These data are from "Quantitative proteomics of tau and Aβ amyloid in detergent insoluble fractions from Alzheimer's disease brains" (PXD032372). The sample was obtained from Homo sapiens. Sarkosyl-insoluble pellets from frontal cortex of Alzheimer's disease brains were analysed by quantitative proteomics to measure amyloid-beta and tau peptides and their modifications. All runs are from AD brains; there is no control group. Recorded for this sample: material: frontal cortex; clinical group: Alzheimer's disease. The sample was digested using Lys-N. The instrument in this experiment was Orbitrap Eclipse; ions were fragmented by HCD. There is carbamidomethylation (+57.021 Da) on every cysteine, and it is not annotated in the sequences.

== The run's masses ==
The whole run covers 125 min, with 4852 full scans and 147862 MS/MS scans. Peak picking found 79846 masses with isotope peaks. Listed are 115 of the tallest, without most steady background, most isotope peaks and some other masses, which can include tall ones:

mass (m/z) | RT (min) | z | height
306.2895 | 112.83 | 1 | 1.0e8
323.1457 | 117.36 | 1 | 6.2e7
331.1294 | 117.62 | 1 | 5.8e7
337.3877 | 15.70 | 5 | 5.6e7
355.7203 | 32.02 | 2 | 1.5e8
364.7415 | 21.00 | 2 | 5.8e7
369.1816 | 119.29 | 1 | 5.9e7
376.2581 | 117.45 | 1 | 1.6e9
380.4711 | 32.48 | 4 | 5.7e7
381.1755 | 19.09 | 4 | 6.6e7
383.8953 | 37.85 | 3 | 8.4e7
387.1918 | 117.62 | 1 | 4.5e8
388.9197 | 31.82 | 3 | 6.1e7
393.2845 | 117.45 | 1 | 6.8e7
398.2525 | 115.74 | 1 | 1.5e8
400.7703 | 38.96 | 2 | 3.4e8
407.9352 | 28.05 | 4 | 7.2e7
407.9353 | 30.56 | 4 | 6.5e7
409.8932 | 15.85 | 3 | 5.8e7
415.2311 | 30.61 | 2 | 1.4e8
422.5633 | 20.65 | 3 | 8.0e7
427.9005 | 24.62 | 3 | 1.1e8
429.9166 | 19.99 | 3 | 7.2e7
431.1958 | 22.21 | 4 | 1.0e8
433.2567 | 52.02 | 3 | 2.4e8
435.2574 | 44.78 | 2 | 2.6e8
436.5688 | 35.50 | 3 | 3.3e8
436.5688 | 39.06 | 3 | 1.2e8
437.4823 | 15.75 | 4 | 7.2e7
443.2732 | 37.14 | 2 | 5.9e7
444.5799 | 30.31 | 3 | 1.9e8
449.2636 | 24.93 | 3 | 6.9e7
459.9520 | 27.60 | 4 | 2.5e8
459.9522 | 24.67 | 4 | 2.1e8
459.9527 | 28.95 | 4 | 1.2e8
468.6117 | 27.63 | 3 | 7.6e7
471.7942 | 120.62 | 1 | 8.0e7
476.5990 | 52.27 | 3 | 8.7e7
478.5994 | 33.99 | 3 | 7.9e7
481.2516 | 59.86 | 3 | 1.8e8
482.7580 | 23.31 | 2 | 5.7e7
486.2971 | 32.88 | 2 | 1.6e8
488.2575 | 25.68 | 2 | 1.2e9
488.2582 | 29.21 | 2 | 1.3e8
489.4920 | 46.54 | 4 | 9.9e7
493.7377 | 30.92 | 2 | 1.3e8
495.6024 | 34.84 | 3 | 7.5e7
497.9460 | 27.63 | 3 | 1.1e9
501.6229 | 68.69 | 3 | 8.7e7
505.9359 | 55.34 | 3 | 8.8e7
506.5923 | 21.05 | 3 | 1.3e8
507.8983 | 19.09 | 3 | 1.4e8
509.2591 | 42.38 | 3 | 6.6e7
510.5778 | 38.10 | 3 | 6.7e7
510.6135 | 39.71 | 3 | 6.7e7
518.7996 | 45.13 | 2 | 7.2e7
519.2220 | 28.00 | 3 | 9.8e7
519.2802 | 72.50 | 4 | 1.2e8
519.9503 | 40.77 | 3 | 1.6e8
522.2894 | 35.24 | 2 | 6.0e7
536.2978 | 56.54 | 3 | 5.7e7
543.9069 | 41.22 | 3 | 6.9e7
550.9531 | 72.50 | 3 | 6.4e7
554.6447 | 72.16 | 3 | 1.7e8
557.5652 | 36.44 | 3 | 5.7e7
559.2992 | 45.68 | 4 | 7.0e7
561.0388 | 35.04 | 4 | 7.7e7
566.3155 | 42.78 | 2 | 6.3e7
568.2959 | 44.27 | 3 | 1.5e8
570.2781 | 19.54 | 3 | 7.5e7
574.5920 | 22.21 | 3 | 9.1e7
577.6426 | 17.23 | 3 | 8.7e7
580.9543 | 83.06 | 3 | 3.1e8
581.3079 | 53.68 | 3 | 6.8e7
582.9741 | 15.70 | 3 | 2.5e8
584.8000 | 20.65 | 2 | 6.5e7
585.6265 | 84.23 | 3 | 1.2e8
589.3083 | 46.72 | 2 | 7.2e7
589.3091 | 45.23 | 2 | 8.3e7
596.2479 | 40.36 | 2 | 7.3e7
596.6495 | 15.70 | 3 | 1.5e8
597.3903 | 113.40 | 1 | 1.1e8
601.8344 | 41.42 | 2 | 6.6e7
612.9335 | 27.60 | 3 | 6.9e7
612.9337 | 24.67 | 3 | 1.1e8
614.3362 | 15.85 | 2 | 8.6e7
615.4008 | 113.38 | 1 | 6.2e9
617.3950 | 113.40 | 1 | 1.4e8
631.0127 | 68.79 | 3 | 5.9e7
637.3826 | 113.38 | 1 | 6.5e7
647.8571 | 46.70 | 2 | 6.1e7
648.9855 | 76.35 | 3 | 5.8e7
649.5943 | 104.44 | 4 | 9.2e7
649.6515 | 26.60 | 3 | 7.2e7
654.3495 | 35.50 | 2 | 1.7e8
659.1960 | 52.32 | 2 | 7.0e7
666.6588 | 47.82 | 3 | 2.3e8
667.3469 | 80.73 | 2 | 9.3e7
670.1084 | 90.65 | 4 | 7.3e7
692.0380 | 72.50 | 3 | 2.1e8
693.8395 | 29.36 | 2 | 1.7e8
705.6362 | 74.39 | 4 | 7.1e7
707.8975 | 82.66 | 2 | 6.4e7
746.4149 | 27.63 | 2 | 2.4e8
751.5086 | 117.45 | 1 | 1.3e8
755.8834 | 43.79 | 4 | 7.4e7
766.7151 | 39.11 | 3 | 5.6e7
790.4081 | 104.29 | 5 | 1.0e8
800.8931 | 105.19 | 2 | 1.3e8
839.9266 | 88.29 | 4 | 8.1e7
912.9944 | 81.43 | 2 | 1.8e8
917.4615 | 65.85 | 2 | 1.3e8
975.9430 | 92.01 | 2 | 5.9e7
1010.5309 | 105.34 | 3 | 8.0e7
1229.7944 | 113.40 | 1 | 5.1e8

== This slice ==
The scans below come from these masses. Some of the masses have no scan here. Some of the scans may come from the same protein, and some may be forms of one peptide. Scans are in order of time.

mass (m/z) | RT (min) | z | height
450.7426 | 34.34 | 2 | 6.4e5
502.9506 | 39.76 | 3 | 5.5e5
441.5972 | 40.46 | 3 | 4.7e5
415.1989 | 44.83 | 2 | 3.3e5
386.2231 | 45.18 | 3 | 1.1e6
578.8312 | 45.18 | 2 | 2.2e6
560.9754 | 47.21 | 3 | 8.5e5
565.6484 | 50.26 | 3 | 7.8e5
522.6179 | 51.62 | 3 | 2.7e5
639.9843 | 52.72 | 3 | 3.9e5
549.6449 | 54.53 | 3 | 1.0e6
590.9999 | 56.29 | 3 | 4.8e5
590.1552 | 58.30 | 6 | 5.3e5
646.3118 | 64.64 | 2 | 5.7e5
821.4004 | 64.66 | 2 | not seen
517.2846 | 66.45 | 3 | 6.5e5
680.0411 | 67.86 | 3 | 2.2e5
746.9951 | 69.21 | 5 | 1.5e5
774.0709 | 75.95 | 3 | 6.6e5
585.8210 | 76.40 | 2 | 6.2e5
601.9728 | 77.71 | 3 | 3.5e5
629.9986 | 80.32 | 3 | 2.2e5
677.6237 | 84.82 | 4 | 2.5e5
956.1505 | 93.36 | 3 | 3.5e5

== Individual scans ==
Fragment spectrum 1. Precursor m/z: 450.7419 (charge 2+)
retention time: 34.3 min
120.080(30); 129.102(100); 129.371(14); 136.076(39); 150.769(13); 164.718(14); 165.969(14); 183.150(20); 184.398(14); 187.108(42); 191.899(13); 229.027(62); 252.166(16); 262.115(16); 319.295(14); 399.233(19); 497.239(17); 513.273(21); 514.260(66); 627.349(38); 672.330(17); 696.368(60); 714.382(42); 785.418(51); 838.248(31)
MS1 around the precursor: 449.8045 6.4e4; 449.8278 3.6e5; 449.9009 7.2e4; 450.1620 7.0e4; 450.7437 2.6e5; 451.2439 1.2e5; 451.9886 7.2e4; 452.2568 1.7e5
Best candidate: KGNVDISAP (very strong, 99%)
From: Neuroblast differentiation-associated protein AHNAK (AHNAK, Q09666)
Matched peaks: 514.260 [b5]; 696.368 [b7-H2O]; 785.418 [b8]; 187.108 [y2]; 714.382 [b7]; 627.349 [b6]; 399.233 [b4]; 497.239 [b5-NH3]

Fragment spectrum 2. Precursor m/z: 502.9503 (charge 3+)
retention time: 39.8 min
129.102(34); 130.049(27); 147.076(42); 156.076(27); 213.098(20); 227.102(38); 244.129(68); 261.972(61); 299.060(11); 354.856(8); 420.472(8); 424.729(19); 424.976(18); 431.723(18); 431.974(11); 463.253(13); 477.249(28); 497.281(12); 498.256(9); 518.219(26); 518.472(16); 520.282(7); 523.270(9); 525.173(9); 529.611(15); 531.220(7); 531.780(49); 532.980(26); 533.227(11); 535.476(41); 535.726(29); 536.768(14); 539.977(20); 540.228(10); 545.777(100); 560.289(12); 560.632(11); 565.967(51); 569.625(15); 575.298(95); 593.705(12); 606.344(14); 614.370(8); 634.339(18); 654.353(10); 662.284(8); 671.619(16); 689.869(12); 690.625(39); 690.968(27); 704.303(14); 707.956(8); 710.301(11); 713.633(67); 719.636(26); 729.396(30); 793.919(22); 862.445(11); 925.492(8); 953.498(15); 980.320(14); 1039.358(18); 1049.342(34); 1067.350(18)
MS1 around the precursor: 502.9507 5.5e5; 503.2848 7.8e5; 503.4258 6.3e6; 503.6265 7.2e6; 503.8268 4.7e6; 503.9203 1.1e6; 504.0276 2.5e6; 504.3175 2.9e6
Best candidate: KAGLRVSAPEVSVGH (strong, 90%)
From: Neuroblast differentiation-associated protein AHNAK (AHNAK, Q09666)
Matched peaks: 156.076 [y1]; 213.098 [y2]; 497.281 [prec-NH3^3+]; 560.289 [y11-H2O^2+]; 689.869 [y14^2+]; 654.353 [y13^2+]

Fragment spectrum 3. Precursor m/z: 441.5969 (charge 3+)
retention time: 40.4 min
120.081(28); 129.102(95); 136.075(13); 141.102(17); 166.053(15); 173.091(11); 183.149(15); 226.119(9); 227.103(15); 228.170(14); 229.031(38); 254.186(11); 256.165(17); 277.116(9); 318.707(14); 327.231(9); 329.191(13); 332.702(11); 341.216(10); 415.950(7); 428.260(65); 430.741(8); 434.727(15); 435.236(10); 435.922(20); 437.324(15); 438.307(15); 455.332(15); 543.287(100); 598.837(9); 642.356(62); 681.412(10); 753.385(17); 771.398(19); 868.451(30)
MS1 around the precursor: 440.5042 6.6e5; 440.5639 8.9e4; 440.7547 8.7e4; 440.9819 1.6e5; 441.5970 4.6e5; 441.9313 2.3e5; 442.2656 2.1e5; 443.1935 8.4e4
Best candidate: KVKVPEVDVRGP (very strong, 99%)
From: Neuroblast differentiation-associated protein AHNAK (AHNAK, Q09666)
Matched peaks: 543.287 [y5]; 428.260 [y4]; 642.356 [y6]; 868.451 [y8]; 435.922 [prec-NH3^3+]; 771.398 [y7]; 753.385 [y7-H2O]; 434.727 [y8^2+]; 438.307 [b4-NH3]; 227.103 [internal PE]; 437.324 [b4-H2O]; 455.332 [b4]; 228.170 [b2]; 329.191 [y3]; 332.702 [b6-NH3^2+]; 173.091 [y2]; 341.216 [b6^2+]

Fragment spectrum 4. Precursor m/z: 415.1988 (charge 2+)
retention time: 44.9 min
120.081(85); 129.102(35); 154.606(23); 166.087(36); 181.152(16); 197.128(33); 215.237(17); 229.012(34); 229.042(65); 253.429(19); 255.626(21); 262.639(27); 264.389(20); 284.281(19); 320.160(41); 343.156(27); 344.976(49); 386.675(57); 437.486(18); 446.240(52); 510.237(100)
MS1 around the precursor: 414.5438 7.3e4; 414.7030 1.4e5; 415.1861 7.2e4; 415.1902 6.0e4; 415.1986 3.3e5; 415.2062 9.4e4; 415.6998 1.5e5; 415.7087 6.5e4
Best candidate: KFSM(+15.99)PGF (moderate, 80%)
From: Neuroblast differentiation-associated protein AHNAK (AHNAK, Q09666), if the peptide is right
Matched peaks: 510.237 [b4]; 120.081 [Imm-F]; 446.240 [b4-CH4SO]; 320.160 [y3]; 166.087 [y1]; 255.626 [b4^2+]

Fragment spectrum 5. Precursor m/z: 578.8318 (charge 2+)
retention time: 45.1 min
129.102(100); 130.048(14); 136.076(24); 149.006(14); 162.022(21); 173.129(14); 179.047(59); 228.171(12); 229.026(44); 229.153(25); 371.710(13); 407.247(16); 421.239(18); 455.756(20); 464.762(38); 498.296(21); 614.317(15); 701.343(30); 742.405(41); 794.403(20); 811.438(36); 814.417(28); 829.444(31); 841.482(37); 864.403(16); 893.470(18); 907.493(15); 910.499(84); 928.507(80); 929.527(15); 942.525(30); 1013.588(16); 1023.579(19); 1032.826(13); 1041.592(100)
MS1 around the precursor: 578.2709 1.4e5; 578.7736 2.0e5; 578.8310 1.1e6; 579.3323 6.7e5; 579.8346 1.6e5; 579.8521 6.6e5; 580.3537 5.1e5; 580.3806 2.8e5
Best candidate: KVKGDVDVSLP (very strong, 99%)
From: Neuroblast differentiation-associated protein AHNAK (AHNAK, Q09666)
Matched peaks: 1041.592 [b10]; 910.499 [b9-H2O]; 928.507 [b9]; 742.405 [b7]; 464.762 [b9^2+]; 841.482 [b8]; 229.153 [y2]; 455.756 [b9-H2O^2+]; 1023.579 [b10-H2O]; 421.239 [b8^2+]; 371.710 [b7^2+]; 228.171 [b2]

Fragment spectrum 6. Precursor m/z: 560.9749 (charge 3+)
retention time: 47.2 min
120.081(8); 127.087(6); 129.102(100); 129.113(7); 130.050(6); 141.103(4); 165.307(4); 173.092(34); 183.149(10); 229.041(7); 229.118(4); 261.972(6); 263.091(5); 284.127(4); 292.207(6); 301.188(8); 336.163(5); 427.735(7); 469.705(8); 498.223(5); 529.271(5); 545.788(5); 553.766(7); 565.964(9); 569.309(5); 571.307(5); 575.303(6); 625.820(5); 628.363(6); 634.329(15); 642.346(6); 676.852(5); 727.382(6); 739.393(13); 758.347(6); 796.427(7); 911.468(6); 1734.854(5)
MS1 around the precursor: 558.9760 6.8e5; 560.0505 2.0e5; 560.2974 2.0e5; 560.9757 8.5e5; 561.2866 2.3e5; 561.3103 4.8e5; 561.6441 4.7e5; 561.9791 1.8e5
Best candidate: KVEGDLKGPEVDIKGP (weak, 50%); or KVEGDLKGPEVDLKGP (weak, 50%)
The sequence fits with Ile and with Leu.
From: Neuroblast differentiation-associated protein AHNAK (AHNAK, Q09666)
Matched peaks (top candidate): 173.092 [y2]; 634.329 [b12^2+]; 739.393 [y7-H2O]; 301.188 [y3]; 427.735 [y8^2+]; 642.346 [b6]; 628.363 [y6]; 727.382 [y14^2+]; 625.820 [b12-NH3^2+]

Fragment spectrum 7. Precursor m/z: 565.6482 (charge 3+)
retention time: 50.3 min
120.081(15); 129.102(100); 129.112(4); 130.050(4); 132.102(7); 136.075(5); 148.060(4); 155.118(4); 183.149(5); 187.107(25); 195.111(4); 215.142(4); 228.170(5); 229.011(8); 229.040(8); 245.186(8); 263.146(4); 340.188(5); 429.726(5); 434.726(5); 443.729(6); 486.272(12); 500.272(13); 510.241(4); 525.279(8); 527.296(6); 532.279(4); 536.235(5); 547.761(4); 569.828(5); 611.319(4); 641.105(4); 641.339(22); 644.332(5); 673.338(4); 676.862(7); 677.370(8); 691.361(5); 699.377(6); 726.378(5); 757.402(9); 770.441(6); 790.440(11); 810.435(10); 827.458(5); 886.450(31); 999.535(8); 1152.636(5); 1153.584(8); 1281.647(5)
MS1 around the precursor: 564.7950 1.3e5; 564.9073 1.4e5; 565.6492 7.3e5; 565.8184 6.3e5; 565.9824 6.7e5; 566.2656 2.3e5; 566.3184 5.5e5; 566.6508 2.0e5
Best candidate: KVEGDLKGPEIDVKAP (strong, 85%); or KVEGDLKGPEIDIKGP (very weak, 5%)
Different peptides fit this precursor.
From: Neuroblast differentiation-associated protein AHNAK (AHNAK, Q09666)
Matched peaks (top candidate): 187.107 [y2]; 641.339 [b12^2+]; 790.440 [b15^2+]; 810.435 [b8-NH3]; 770.441 [b7]; 527.296 [y10^2+]; 1281.647 [b12]; 228.170 [b2]; 340.188 [b3-NH3]; 827.458 [b8]

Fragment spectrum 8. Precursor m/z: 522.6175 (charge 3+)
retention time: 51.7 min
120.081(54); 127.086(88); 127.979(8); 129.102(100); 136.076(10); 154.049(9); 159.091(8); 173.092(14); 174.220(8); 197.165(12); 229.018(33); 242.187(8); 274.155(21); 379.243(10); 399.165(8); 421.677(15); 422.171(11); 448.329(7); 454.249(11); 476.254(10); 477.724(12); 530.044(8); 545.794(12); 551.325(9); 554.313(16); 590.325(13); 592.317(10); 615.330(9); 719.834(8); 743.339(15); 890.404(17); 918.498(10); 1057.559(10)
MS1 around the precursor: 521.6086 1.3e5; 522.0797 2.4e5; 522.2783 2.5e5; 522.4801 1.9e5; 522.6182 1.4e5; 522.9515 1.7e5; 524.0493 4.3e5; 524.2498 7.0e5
Best candidate: KISM(+15.99)PDVDLHLKGP (strong, 90%)
From: Neuroblast differentiation-associated protein AHNAK (AHNAK, Q09666)
Matched peaks: 173.092 [y2]; 545.794 [y10^2+]; 476.254 [b4]; 551.325 [y5]; 242.187 [b2]

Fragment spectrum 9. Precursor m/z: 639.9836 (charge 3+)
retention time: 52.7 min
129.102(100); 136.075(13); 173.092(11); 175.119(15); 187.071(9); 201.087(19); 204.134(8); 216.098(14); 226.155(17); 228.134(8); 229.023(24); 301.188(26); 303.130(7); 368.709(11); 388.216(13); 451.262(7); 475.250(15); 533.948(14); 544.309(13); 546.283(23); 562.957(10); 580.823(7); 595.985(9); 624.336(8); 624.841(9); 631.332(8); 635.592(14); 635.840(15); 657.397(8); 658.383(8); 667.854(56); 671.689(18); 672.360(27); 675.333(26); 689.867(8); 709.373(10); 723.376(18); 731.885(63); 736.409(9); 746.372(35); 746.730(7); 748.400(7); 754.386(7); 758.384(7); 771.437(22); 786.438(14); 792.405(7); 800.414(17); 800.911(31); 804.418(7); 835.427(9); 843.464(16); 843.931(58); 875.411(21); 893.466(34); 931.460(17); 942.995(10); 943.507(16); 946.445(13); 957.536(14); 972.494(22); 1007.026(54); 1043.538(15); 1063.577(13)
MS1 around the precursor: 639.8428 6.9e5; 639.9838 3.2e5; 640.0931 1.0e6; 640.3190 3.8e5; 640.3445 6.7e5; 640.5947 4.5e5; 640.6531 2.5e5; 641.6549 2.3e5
Best candidate: KASLGSLEGEAEAEASSPKG (very strong, 99%)
From: Neuroblast differentiation-associated protein AHNAK (AHNAK, Q09666)
Matched peaks: 746.372 [y8]; 301.188 [y3]; 675.333 [y7]; 546.283 [y6]; 972.494 [b10]; 875.411 [y9]; 843.464 [b9]; 475.250 [y5]; 1043.538 [b11]; 786.438 [b8]; 946.445 [y10]; 544.309 [b6]; 388.216 [y4]; 657.397 [b7]; 204.134 [y2]

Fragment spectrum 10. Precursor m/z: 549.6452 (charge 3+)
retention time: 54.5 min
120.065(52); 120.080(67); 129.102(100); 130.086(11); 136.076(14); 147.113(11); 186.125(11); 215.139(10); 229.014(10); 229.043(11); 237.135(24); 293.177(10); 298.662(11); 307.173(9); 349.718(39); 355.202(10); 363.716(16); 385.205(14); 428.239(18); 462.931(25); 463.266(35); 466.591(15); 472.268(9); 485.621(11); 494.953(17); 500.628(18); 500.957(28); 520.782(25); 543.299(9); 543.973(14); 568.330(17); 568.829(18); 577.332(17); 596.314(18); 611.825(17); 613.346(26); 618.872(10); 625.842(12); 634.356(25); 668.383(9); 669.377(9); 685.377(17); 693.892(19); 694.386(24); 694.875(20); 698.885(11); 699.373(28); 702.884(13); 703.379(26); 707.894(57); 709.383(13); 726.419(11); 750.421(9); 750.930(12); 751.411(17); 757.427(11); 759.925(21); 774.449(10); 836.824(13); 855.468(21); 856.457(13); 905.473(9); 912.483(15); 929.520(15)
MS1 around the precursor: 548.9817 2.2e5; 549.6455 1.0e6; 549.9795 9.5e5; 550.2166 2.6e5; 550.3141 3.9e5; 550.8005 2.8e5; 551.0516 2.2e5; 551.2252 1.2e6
Best candidate: KRAQELEGKLNFLT (very strong, 99%)
From: Apolipoprotein L2 (APOL2, Q9BQE5)
Matched peaks: 120.080 [Imm-F]; 707.894 [b12^2+]; 120.065 [y1]; 699.373 [b12-NH3^2+]; 613.346 [b5]; 634.356 [b11^2+]; 855.468 [b7]; 759.925 [y13^2+]; 568.829 [b10-NH3^2+]; 596.314 [b5-NH3]; 428.239 [b7^2+]; 751.411 [y13-NH3^2+]; 568.330 [b10-H2O^2+]; 577.332 [b10^2+]; 363.716 [b6^2+]; 912.483 [b8]; 543.973 [prec-NH3^3+]; 625.842 [b11-NH3^2+]; 726.419 [b6]; 298.662 [b5-NH3^2+]; 186.125 [internal GK]; 698.885 [b12-H2O^2+]; 215.139 [y2-H2O]; 355.202 [b6-NH3^2+]; 774.449 [y7-H2O]; 307.173 [b5^2+]

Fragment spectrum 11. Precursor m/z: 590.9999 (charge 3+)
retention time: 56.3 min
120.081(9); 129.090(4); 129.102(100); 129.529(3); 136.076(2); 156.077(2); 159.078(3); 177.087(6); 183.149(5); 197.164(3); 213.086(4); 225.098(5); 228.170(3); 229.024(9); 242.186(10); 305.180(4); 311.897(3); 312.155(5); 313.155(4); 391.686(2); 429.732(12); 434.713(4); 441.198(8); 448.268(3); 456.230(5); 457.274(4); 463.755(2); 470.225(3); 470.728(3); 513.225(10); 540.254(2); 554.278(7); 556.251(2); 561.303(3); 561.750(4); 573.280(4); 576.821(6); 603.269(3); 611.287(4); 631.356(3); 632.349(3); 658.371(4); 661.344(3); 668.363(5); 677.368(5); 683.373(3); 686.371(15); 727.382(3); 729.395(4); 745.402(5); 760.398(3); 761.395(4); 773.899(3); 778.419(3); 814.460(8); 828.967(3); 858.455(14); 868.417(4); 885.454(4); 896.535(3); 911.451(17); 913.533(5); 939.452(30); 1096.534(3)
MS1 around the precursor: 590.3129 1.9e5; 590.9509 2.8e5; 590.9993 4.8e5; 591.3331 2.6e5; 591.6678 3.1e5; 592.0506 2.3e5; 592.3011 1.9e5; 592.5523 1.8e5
Best candidate: KVESEIKVPDVELKSA (very strong, 99%)
From: Neuroblast differentiation-associated protein AHNAK (AHNAK, Q09666)
Matched peaks: 686.371 [b6]; 858.455 [y8]; 429.732 [y8^2+]; 814.460 [b7]; 441.198 [internal PDVE]; 554.278 [internal PDVEL]; 177.087 [y2]; 677.368 [b12^2+]; 312.155 [internal VPD]; 913.533 [b8]; 668.363 [b6-H2O]; 761.395 [y7]; 457.274 [b8^2+]; 573.280 [b5]; 658.371 [a6]; 305.180 [y3]; 448.268 [b8-H2O^2+]; 228.170 [b2]; 159.078 [y2-H2O]; 556.251 [b5-NH3]

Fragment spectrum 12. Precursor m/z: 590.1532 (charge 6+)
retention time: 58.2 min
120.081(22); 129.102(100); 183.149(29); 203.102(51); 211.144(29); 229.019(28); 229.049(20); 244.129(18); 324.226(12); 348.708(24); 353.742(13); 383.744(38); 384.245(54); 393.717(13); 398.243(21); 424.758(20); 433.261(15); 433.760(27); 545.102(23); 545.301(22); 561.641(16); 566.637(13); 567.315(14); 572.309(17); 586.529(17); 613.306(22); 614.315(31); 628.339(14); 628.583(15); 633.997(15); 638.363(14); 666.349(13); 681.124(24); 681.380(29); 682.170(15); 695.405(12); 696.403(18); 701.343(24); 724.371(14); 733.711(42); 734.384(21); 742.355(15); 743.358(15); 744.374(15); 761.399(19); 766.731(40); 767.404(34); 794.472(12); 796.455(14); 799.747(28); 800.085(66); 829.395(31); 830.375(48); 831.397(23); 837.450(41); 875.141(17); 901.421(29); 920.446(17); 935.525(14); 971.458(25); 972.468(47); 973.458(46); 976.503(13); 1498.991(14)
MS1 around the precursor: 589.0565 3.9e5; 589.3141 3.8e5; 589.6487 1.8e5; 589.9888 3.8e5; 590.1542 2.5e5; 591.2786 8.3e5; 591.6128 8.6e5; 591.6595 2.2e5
Best candidate: unidentified

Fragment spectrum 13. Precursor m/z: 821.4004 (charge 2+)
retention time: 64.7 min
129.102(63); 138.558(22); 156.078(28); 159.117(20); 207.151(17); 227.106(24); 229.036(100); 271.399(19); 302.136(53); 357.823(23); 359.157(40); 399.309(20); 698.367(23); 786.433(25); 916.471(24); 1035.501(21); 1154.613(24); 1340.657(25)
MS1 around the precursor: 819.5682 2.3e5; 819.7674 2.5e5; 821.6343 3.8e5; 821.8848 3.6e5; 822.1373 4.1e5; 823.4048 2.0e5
Best candidate: KVDTNAPDLSLEGPEG (weak, 60%)
From: Neuroblast differentiation-associated protein AHNAK (AHNAK, Q09666), if the peptide is right
Matched peaks: 302.136 [y3]; 359.157 [y4]; 1340.657 [b13]; 1154.613 [b11]

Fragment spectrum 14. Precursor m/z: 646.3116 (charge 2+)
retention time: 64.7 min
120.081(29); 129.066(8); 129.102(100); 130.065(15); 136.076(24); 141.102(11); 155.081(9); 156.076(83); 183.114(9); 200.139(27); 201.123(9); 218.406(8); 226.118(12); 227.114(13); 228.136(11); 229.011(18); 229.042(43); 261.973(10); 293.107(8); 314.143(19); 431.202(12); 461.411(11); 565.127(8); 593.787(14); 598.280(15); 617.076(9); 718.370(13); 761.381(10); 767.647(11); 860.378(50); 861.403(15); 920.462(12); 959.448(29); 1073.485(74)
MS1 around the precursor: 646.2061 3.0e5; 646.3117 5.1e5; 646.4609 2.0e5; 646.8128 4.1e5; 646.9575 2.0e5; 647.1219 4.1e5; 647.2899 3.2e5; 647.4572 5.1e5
Best candidate: KGEGPEFDVNLS (strong, 90%)
From: Neuroblast differentiation-associated protein AHNAK (AHNAK, Q09666)
Matched peaks: 1073.485 [b10]; 860.378 [b8]; 120.081 [Imm-F]; 959.448 [b9]; 598.280 [b6]; 593.787 [b11^2+]; 201.123 [y2-H2O]

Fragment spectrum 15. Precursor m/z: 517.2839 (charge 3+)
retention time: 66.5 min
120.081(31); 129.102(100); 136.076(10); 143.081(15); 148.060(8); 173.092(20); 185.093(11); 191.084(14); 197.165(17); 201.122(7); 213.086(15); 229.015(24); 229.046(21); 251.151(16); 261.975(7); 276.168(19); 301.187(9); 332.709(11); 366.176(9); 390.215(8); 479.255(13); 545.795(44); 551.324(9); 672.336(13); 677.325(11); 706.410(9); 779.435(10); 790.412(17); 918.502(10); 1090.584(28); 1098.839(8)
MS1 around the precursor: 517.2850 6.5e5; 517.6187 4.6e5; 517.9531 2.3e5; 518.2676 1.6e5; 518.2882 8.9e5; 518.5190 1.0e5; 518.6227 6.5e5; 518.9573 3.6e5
Relative to scan 8, the neutral mass is about 16.00 Da lighter. Shared peaks include that scan's y2, y5 and y10^2+.
Best candidate: KISMPDVDLHLKGP (very strong, 99%)
From: Neuroblast differentiation-associated protein AHNAK (AHNAK, Q09666)
Matched peaks: 545.795 [y10^2+]; 1090.584 [y10]; 173.092 [y2]; 276.168 [y5^2+]; 672.336 [b6]; 479.255 [internal DLHL]; 677.325 [internal PDVDLH]; 332.709 [y6^2+]; 779.435 [y7]; 366.176 [internal DLH]; 301.187 [y3]; 551.324 [y5]

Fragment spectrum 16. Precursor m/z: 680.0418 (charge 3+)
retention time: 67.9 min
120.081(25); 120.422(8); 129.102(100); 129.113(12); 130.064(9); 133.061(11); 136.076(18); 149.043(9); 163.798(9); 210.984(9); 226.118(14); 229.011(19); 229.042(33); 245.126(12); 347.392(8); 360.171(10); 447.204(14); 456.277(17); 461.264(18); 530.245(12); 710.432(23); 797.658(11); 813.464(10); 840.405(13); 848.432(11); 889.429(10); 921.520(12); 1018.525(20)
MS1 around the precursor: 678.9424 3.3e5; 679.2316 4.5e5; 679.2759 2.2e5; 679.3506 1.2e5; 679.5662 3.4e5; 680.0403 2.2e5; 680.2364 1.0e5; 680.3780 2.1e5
Best candidate: KGPRISAPNVDFNLEGPKV (weak, 60%)
From: Neuroblast differentiation-associated protein AHNAK (AHNAK, Q09666), if the peptide is right
Matched peaks: 120.081 [Imm-F]; 710.432 [b7]; 1018.525 [y9]; 461.264 [b9^2+]; 921.520 [b9]; 129.113 [Imm-R]; 848.432 [b16^2+]

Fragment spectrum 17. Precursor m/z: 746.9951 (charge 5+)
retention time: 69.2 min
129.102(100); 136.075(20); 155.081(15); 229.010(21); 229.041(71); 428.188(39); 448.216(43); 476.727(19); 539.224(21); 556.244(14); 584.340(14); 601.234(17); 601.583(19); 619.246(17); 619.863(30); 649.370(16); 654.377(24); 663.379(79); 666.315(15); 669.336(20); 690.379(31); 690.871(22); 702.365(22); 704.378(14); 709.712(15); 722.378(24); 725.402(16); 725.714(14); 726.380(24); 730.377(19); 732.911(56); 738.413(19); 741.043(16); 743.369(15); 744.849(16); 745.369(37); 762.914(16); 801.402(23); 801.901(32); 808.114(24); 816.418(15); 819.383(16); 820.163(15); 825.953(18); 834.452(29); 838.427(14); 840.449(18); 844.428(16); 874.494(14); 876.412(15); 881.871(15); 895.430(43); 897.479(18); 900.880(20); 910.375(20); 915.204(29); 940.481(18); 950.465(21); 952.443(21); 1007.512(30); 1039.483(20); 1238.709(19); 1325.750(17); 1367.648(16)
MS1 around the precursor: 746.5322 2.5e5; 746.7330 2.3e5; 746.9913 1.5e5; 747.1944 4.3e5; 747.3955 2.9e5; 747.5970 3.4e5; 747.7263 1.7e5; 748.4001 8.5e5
Best candidate: KTVIRLPSGSGAASPTGSAVDIRAGAISASGPELQGAGHS (strong, 90%)
From: Neuroblast differentiation-associated protein AHNAK (AHNAK, Q09666)
Matched peaks: 663.379 [b14^2+]; 895.430 [y9]; 448.216 [y9^2+]; 428.188 [y5]; 619.863 [b13^2+]; 834.452 [b18^2+]; 654.377 [b14-H2O^2+]; 952.443 [y10]; 539.224 [y6-NH3]; 669.336 [y7]; 1039.483 [y11]; 476.727 [y10^2+]; 1238.709 [b13]; 825.953 [b18-NH3^2+]; 1325.750 [b14]; 556.244 [y6]; 874.494 [b28^3+]; 584.340 [b12^2+]

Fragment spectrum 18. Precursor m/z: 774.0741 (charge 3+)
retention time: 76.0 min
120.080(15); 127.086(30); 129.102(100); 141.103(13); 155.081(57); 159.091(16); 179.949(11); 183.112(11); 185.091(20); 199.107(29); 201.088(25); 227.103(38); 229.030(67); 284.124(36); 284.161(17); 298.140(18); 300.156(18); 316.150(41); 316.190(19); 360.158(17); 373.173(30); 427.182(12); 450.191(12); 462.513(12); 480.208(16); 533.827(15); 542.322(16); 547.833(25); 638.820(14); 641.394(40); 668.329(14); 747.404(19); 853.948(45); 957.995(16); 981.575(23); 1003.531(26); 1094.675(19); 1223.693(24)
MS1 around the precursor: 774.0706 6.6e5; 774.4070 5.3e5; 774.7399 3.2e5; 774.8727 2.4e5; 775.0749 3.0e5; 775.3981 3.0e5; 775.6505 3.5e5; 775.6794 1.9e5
Best candidate: KIKGDVPSVGLEGPDVDLQGPEA (strong, 90%)
From: Neuroblast differentiation-associated protein AHNAK (AHNAK, Q09666)
Matched peaks: 853.948 [b17^2+]; 316.150 [y3]; 641.394 [b6]; 284.124 [internal EGP]; 373.173 [y4]; 201.088 [y2-H2O]; 547.833 [b11^2+]; 1223.693 [b12]; 981.575 [b10]; 1094.675 [b11]; 298.140 [y3-H2O]; 300.156 [internal GLE]; 284.161 [internal VPS]; 542.322 [b5]; 427.182 [internal PDVD]

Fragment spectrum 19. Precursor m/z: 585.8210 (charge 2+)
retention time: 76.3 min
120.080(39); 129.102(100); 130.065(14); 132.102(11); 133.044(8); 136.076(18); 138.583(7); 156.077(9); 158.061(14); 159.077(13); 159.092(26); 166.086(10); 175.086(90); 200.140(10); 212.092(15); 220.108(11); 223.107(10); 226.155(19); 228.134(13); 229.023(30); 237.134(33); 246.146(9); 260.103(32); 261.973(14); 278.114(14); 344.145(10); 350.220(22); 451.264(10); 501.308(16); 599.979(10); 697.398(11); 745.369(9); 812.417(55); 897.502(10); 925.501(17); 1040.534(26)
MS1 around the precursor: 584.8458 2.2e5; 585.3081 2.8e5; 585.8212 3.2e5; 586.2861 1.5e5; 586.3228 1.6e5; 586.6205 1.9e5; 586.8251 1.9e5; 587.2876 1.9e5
Best candidate: KVSGPDLDLNL (strong, 90%)
From: Neuroblast differentiation-associated protein AHNAK (AHNAK, Q09666)
Matched peaks: 812.417 [b8]; 925.501 [b9]; 228.134 [y2-H2O]; 697.398 [b7]; 132.102 [y1]; 451.264 [b5-H2O]; 897.502 [a9]; 246.146 [y2]

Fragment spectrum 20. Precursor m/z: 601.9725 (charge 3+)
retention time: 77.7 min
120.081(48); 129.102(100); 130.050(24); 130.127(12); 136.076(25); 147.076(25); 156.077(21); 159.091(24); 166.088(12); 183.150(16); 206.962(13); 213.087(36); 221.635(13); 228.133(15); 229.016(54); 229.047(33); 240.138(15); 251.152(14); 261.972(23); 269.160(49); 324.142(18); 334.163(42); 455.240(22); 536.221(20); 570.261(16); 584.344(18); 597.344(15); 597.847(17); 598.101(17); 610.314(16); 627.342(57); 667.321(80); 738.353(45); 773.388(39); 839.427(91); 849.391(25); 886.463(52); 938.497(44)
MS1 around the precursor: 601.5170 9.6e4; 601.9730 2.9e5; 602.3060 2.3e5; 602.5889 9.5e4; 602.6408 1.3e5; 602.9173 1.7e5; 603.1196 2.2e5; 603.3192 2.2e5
Best candidate: KVDVNAPDVQAPDWHL (very strong, 99%)
From: Neuroblast differentiation-associated protein AHNAK (AHNAK, Q09666)
Matched peaks: 839.427 [b8]; 667.321 [y5]; 627.342 [b6]; 269.160 [y2]; 738.353 [y6]; 938.497 [b9]; 334.163 [y5^2+]; 213.087 [internal PD]; 849.391 [y7-NH3]; 159.091 [Imm-W]; 455.240 [y3]; 536.221 [internal PDWH]; 324.142 [internal WH]; 570.261 [y4]; 610.314 [b6-NH3]; 228.133 [internal VQ]; 221.635 [b4^2+]

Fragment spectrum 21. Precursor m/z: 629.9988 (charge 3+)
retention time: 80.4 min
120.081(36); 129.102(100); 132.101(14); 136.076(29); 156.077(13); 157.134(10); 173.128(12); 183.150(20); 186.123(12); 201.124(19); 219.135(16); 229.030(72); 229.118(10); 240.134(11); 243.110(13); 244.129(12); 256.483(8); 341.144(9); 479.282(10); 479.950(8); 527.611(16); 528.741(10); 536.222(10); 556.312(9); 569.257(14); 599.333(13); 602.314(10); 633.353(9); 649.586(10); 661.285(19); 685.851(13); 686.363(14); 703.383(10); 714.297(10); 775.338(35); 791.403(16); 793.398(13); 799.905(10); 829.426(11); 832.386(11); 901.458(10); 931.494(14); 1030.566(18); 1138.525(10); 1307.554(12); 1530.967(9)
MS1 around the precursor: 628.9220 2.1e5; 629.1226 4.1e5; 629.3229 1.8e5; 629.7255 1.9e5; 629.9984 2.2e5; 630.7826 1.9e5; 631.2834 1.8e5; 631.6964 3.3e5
Best candidate: KKQGFDLNVPGGEIDASL (strong, 90%)
From: Neuroblast differentiation-associated protein AHNAK (AHNAK, Q09666)
Matched peaks: 129.102 [b2^2+]; 120.081 [Imm-F]; 201.124 [y2-H2O]; 1030.566 [b9]; 791.403 [b15-NH3^2+]; 219.135 [y2]; 686.363 [b6-H2O]; 132.101 [y1]; 931.494 [b8]; 569.257 [internal PGGEID]; 685.851 [b13^2+]; 799.905 [b15^2+]; 341.144 [internal PGGE]

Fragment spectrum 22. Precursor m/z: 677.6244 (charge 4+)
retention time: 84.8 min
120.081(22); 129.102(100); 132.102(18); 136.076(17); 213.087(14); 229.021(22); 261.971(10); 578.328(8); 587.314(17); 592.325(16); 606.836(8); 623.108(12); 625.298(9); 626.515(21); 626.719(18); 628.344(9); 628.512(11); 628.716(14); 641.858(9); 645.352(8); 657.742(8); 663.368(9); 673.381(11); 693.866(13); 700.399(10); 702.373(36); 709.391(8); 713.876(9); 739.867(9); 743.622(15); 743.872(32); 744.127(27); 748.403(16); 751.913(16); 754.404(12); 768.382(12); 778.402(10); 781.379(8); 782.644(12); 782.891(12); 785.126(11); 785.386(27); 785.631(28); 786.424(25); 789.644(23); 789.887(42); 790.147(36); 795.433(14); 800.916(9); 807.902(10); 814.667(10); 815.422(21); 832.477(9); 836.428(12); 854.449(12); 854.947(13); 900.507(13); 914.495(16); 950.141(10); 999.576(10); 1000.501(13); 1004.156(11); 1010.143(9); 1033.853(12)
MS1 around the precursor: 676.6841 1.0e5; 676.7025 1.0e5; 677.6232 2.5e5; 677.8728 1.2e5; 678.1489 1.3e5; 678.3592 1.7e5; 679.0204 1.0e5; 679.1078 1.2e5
Best candidate: KGDISISGPKVNVEAPDVNLEGLGGKL picked at isotope +1 (strong, 90%)
From: Neuroblast differentiation-associated protein AHNAK (AHNAK, Q09666)
Matched peaks: 132.102 [y1]; 748.403 [b15^2+]; 854.947 [b17^2+ iso1]; 900.507 [y9]; 854.449 [b17^2+]; 673.381 [y7]; 999.576 [y10]; 778.402 [b23^3+]; 641.858 [y13^2+]

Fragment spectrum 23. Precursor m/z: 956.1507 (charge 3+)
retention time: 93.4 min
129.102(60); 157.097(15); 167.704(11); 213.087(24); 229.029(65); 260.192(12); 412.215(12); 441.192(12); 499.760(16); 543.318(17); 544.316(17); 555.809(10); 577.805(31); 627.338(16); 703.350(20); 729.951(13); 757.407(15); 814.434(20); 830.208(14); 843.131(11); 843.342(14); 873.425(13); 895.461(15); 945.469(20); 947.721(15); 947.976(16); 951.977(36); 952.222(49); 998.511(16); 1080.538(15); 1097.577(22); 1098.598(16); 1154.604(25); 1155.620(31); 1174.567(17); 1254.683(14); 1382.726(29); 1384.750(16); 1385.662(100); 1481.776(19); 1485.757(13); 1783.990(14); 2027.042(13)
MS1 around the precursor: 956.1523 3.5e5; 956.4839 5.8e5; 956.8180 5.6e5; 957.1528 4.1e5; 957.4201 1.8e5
Best candidate: KLEGDLTGPSVGVEVPDVELECPDAKL (strong, 90%)
From: Neuroblast differentiation-associated protein AHNAK (AHNAK, Q09666)
Matched peaks: 1385.662 [y12]; 129.102 [internal VG-CO]; 577.805 [b12^2+]; 1382.726 [b14]; 1154.604 [b12]; 213.087 [internal PD]; 1097.577 [b11]; 945.469 [y8]; 814.434 [b8]; 703.350 [y6]; 1481.776 [b15]; 543.318 [y5]; 627.338 [b13^2+]; 998.511 [b10]; 499.760 [b10^2+]; 757.407 [b7]; 157.097 [internal VG]; 260.192 [y2]

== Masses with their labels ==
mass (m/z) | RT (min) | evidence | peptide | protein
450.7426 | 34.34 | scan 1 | KGNVDISAP | AHNAK
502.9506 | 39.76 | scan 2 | KAGLRVSAPEVSVGH | AHNAK
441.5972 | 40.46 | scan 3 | KVKVPEVDVRGP | AHNAK
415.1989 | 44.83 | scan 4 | KFSM(+15.99)PGF (uncertain) | AHNAK, if the peptide is right
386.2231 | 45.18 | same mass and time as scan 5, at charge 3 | KVKGDVDVSLP | AHNAK
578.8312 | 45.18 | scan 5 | KVKGDVDVSLP | AHNAK
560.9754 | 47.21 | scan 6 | KVEGDLKGPEVDIKGP (I or L uncertain) | AHNAK
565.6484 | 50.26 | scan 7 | KVEGDLKGPEIDVKAP | AHNAK
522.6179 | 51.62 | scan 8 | KISM(+15.99)PDVDLHLKGP | AHNAK
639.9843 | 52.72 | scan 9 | KASLGSLEGEAEAEASSPKG | AHNAK
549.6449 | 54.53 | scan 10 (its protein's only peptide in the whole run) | KRAQELEGKLNFLT | APOL2 (rests on one peptide)
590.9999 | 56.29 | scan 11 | KVESEIKVPDVELKSA | AHNAK
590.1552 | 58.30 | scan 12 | unknown | -
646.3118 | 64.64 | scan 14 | KGEGPEFDVNLS | AHNAK
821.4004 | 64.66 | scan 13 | KVDTNAPDLSLEGPEG (uncertain) | AHNAK, if the peptide is right
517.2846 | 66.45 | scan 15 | KISMPDVDLHLKGP | AHNAK
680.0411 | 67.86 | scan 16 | KGPRISAPNVDFNLEGPKV (uncertain) | AHNAK, if the peptide is right
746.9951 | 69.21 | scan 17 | KTVIRLPSGSGAASPTGSAVDIRAGAISASGPELQGAGHS | AHNAK
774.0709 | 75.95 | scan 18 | KIKGDVPSVGLEGPDVDLQGPEA | AHNAK
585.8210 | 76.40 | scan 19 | KVSGPDLDLNL | AHNAK
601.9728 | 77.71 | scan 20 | KVDVNAPDVQAPDWHL | AHNAK
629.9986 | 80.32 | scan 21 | KKQGFDLNVPGGEIDASL | AHNAK
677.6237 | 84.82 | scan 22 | KGDISISGPKVNVEAPDVNLEGLGGKL picked at isotope +1 | AHNAK
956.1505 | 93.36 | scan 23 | KLEGDLTGPSVGVEVPDVELECPDAKL | AHNAK

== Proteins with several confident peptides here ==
- Scans 1, 2, 3, 5, 6, 7, 8, 9, 11, 14, 15, 17, 18, 19, 20, 21, 22 and 23: 17 peptides of Neuroblast differentiation-associated protein AHNAK (AHNAK, Q09666). These scans cover residues 203-242, 326-340, 597-608, 654-680, 817-830, 842-857, 1012-1023, 1082-1090, 1603-1618, 1879-1905, 2130-2140, 2493-2508, 2603-2618, 5038-5055, 5207-5229, 5296-5306 and 5747-5766 of its 5890 residues. Scans 4, 13 and 16 may belong here too.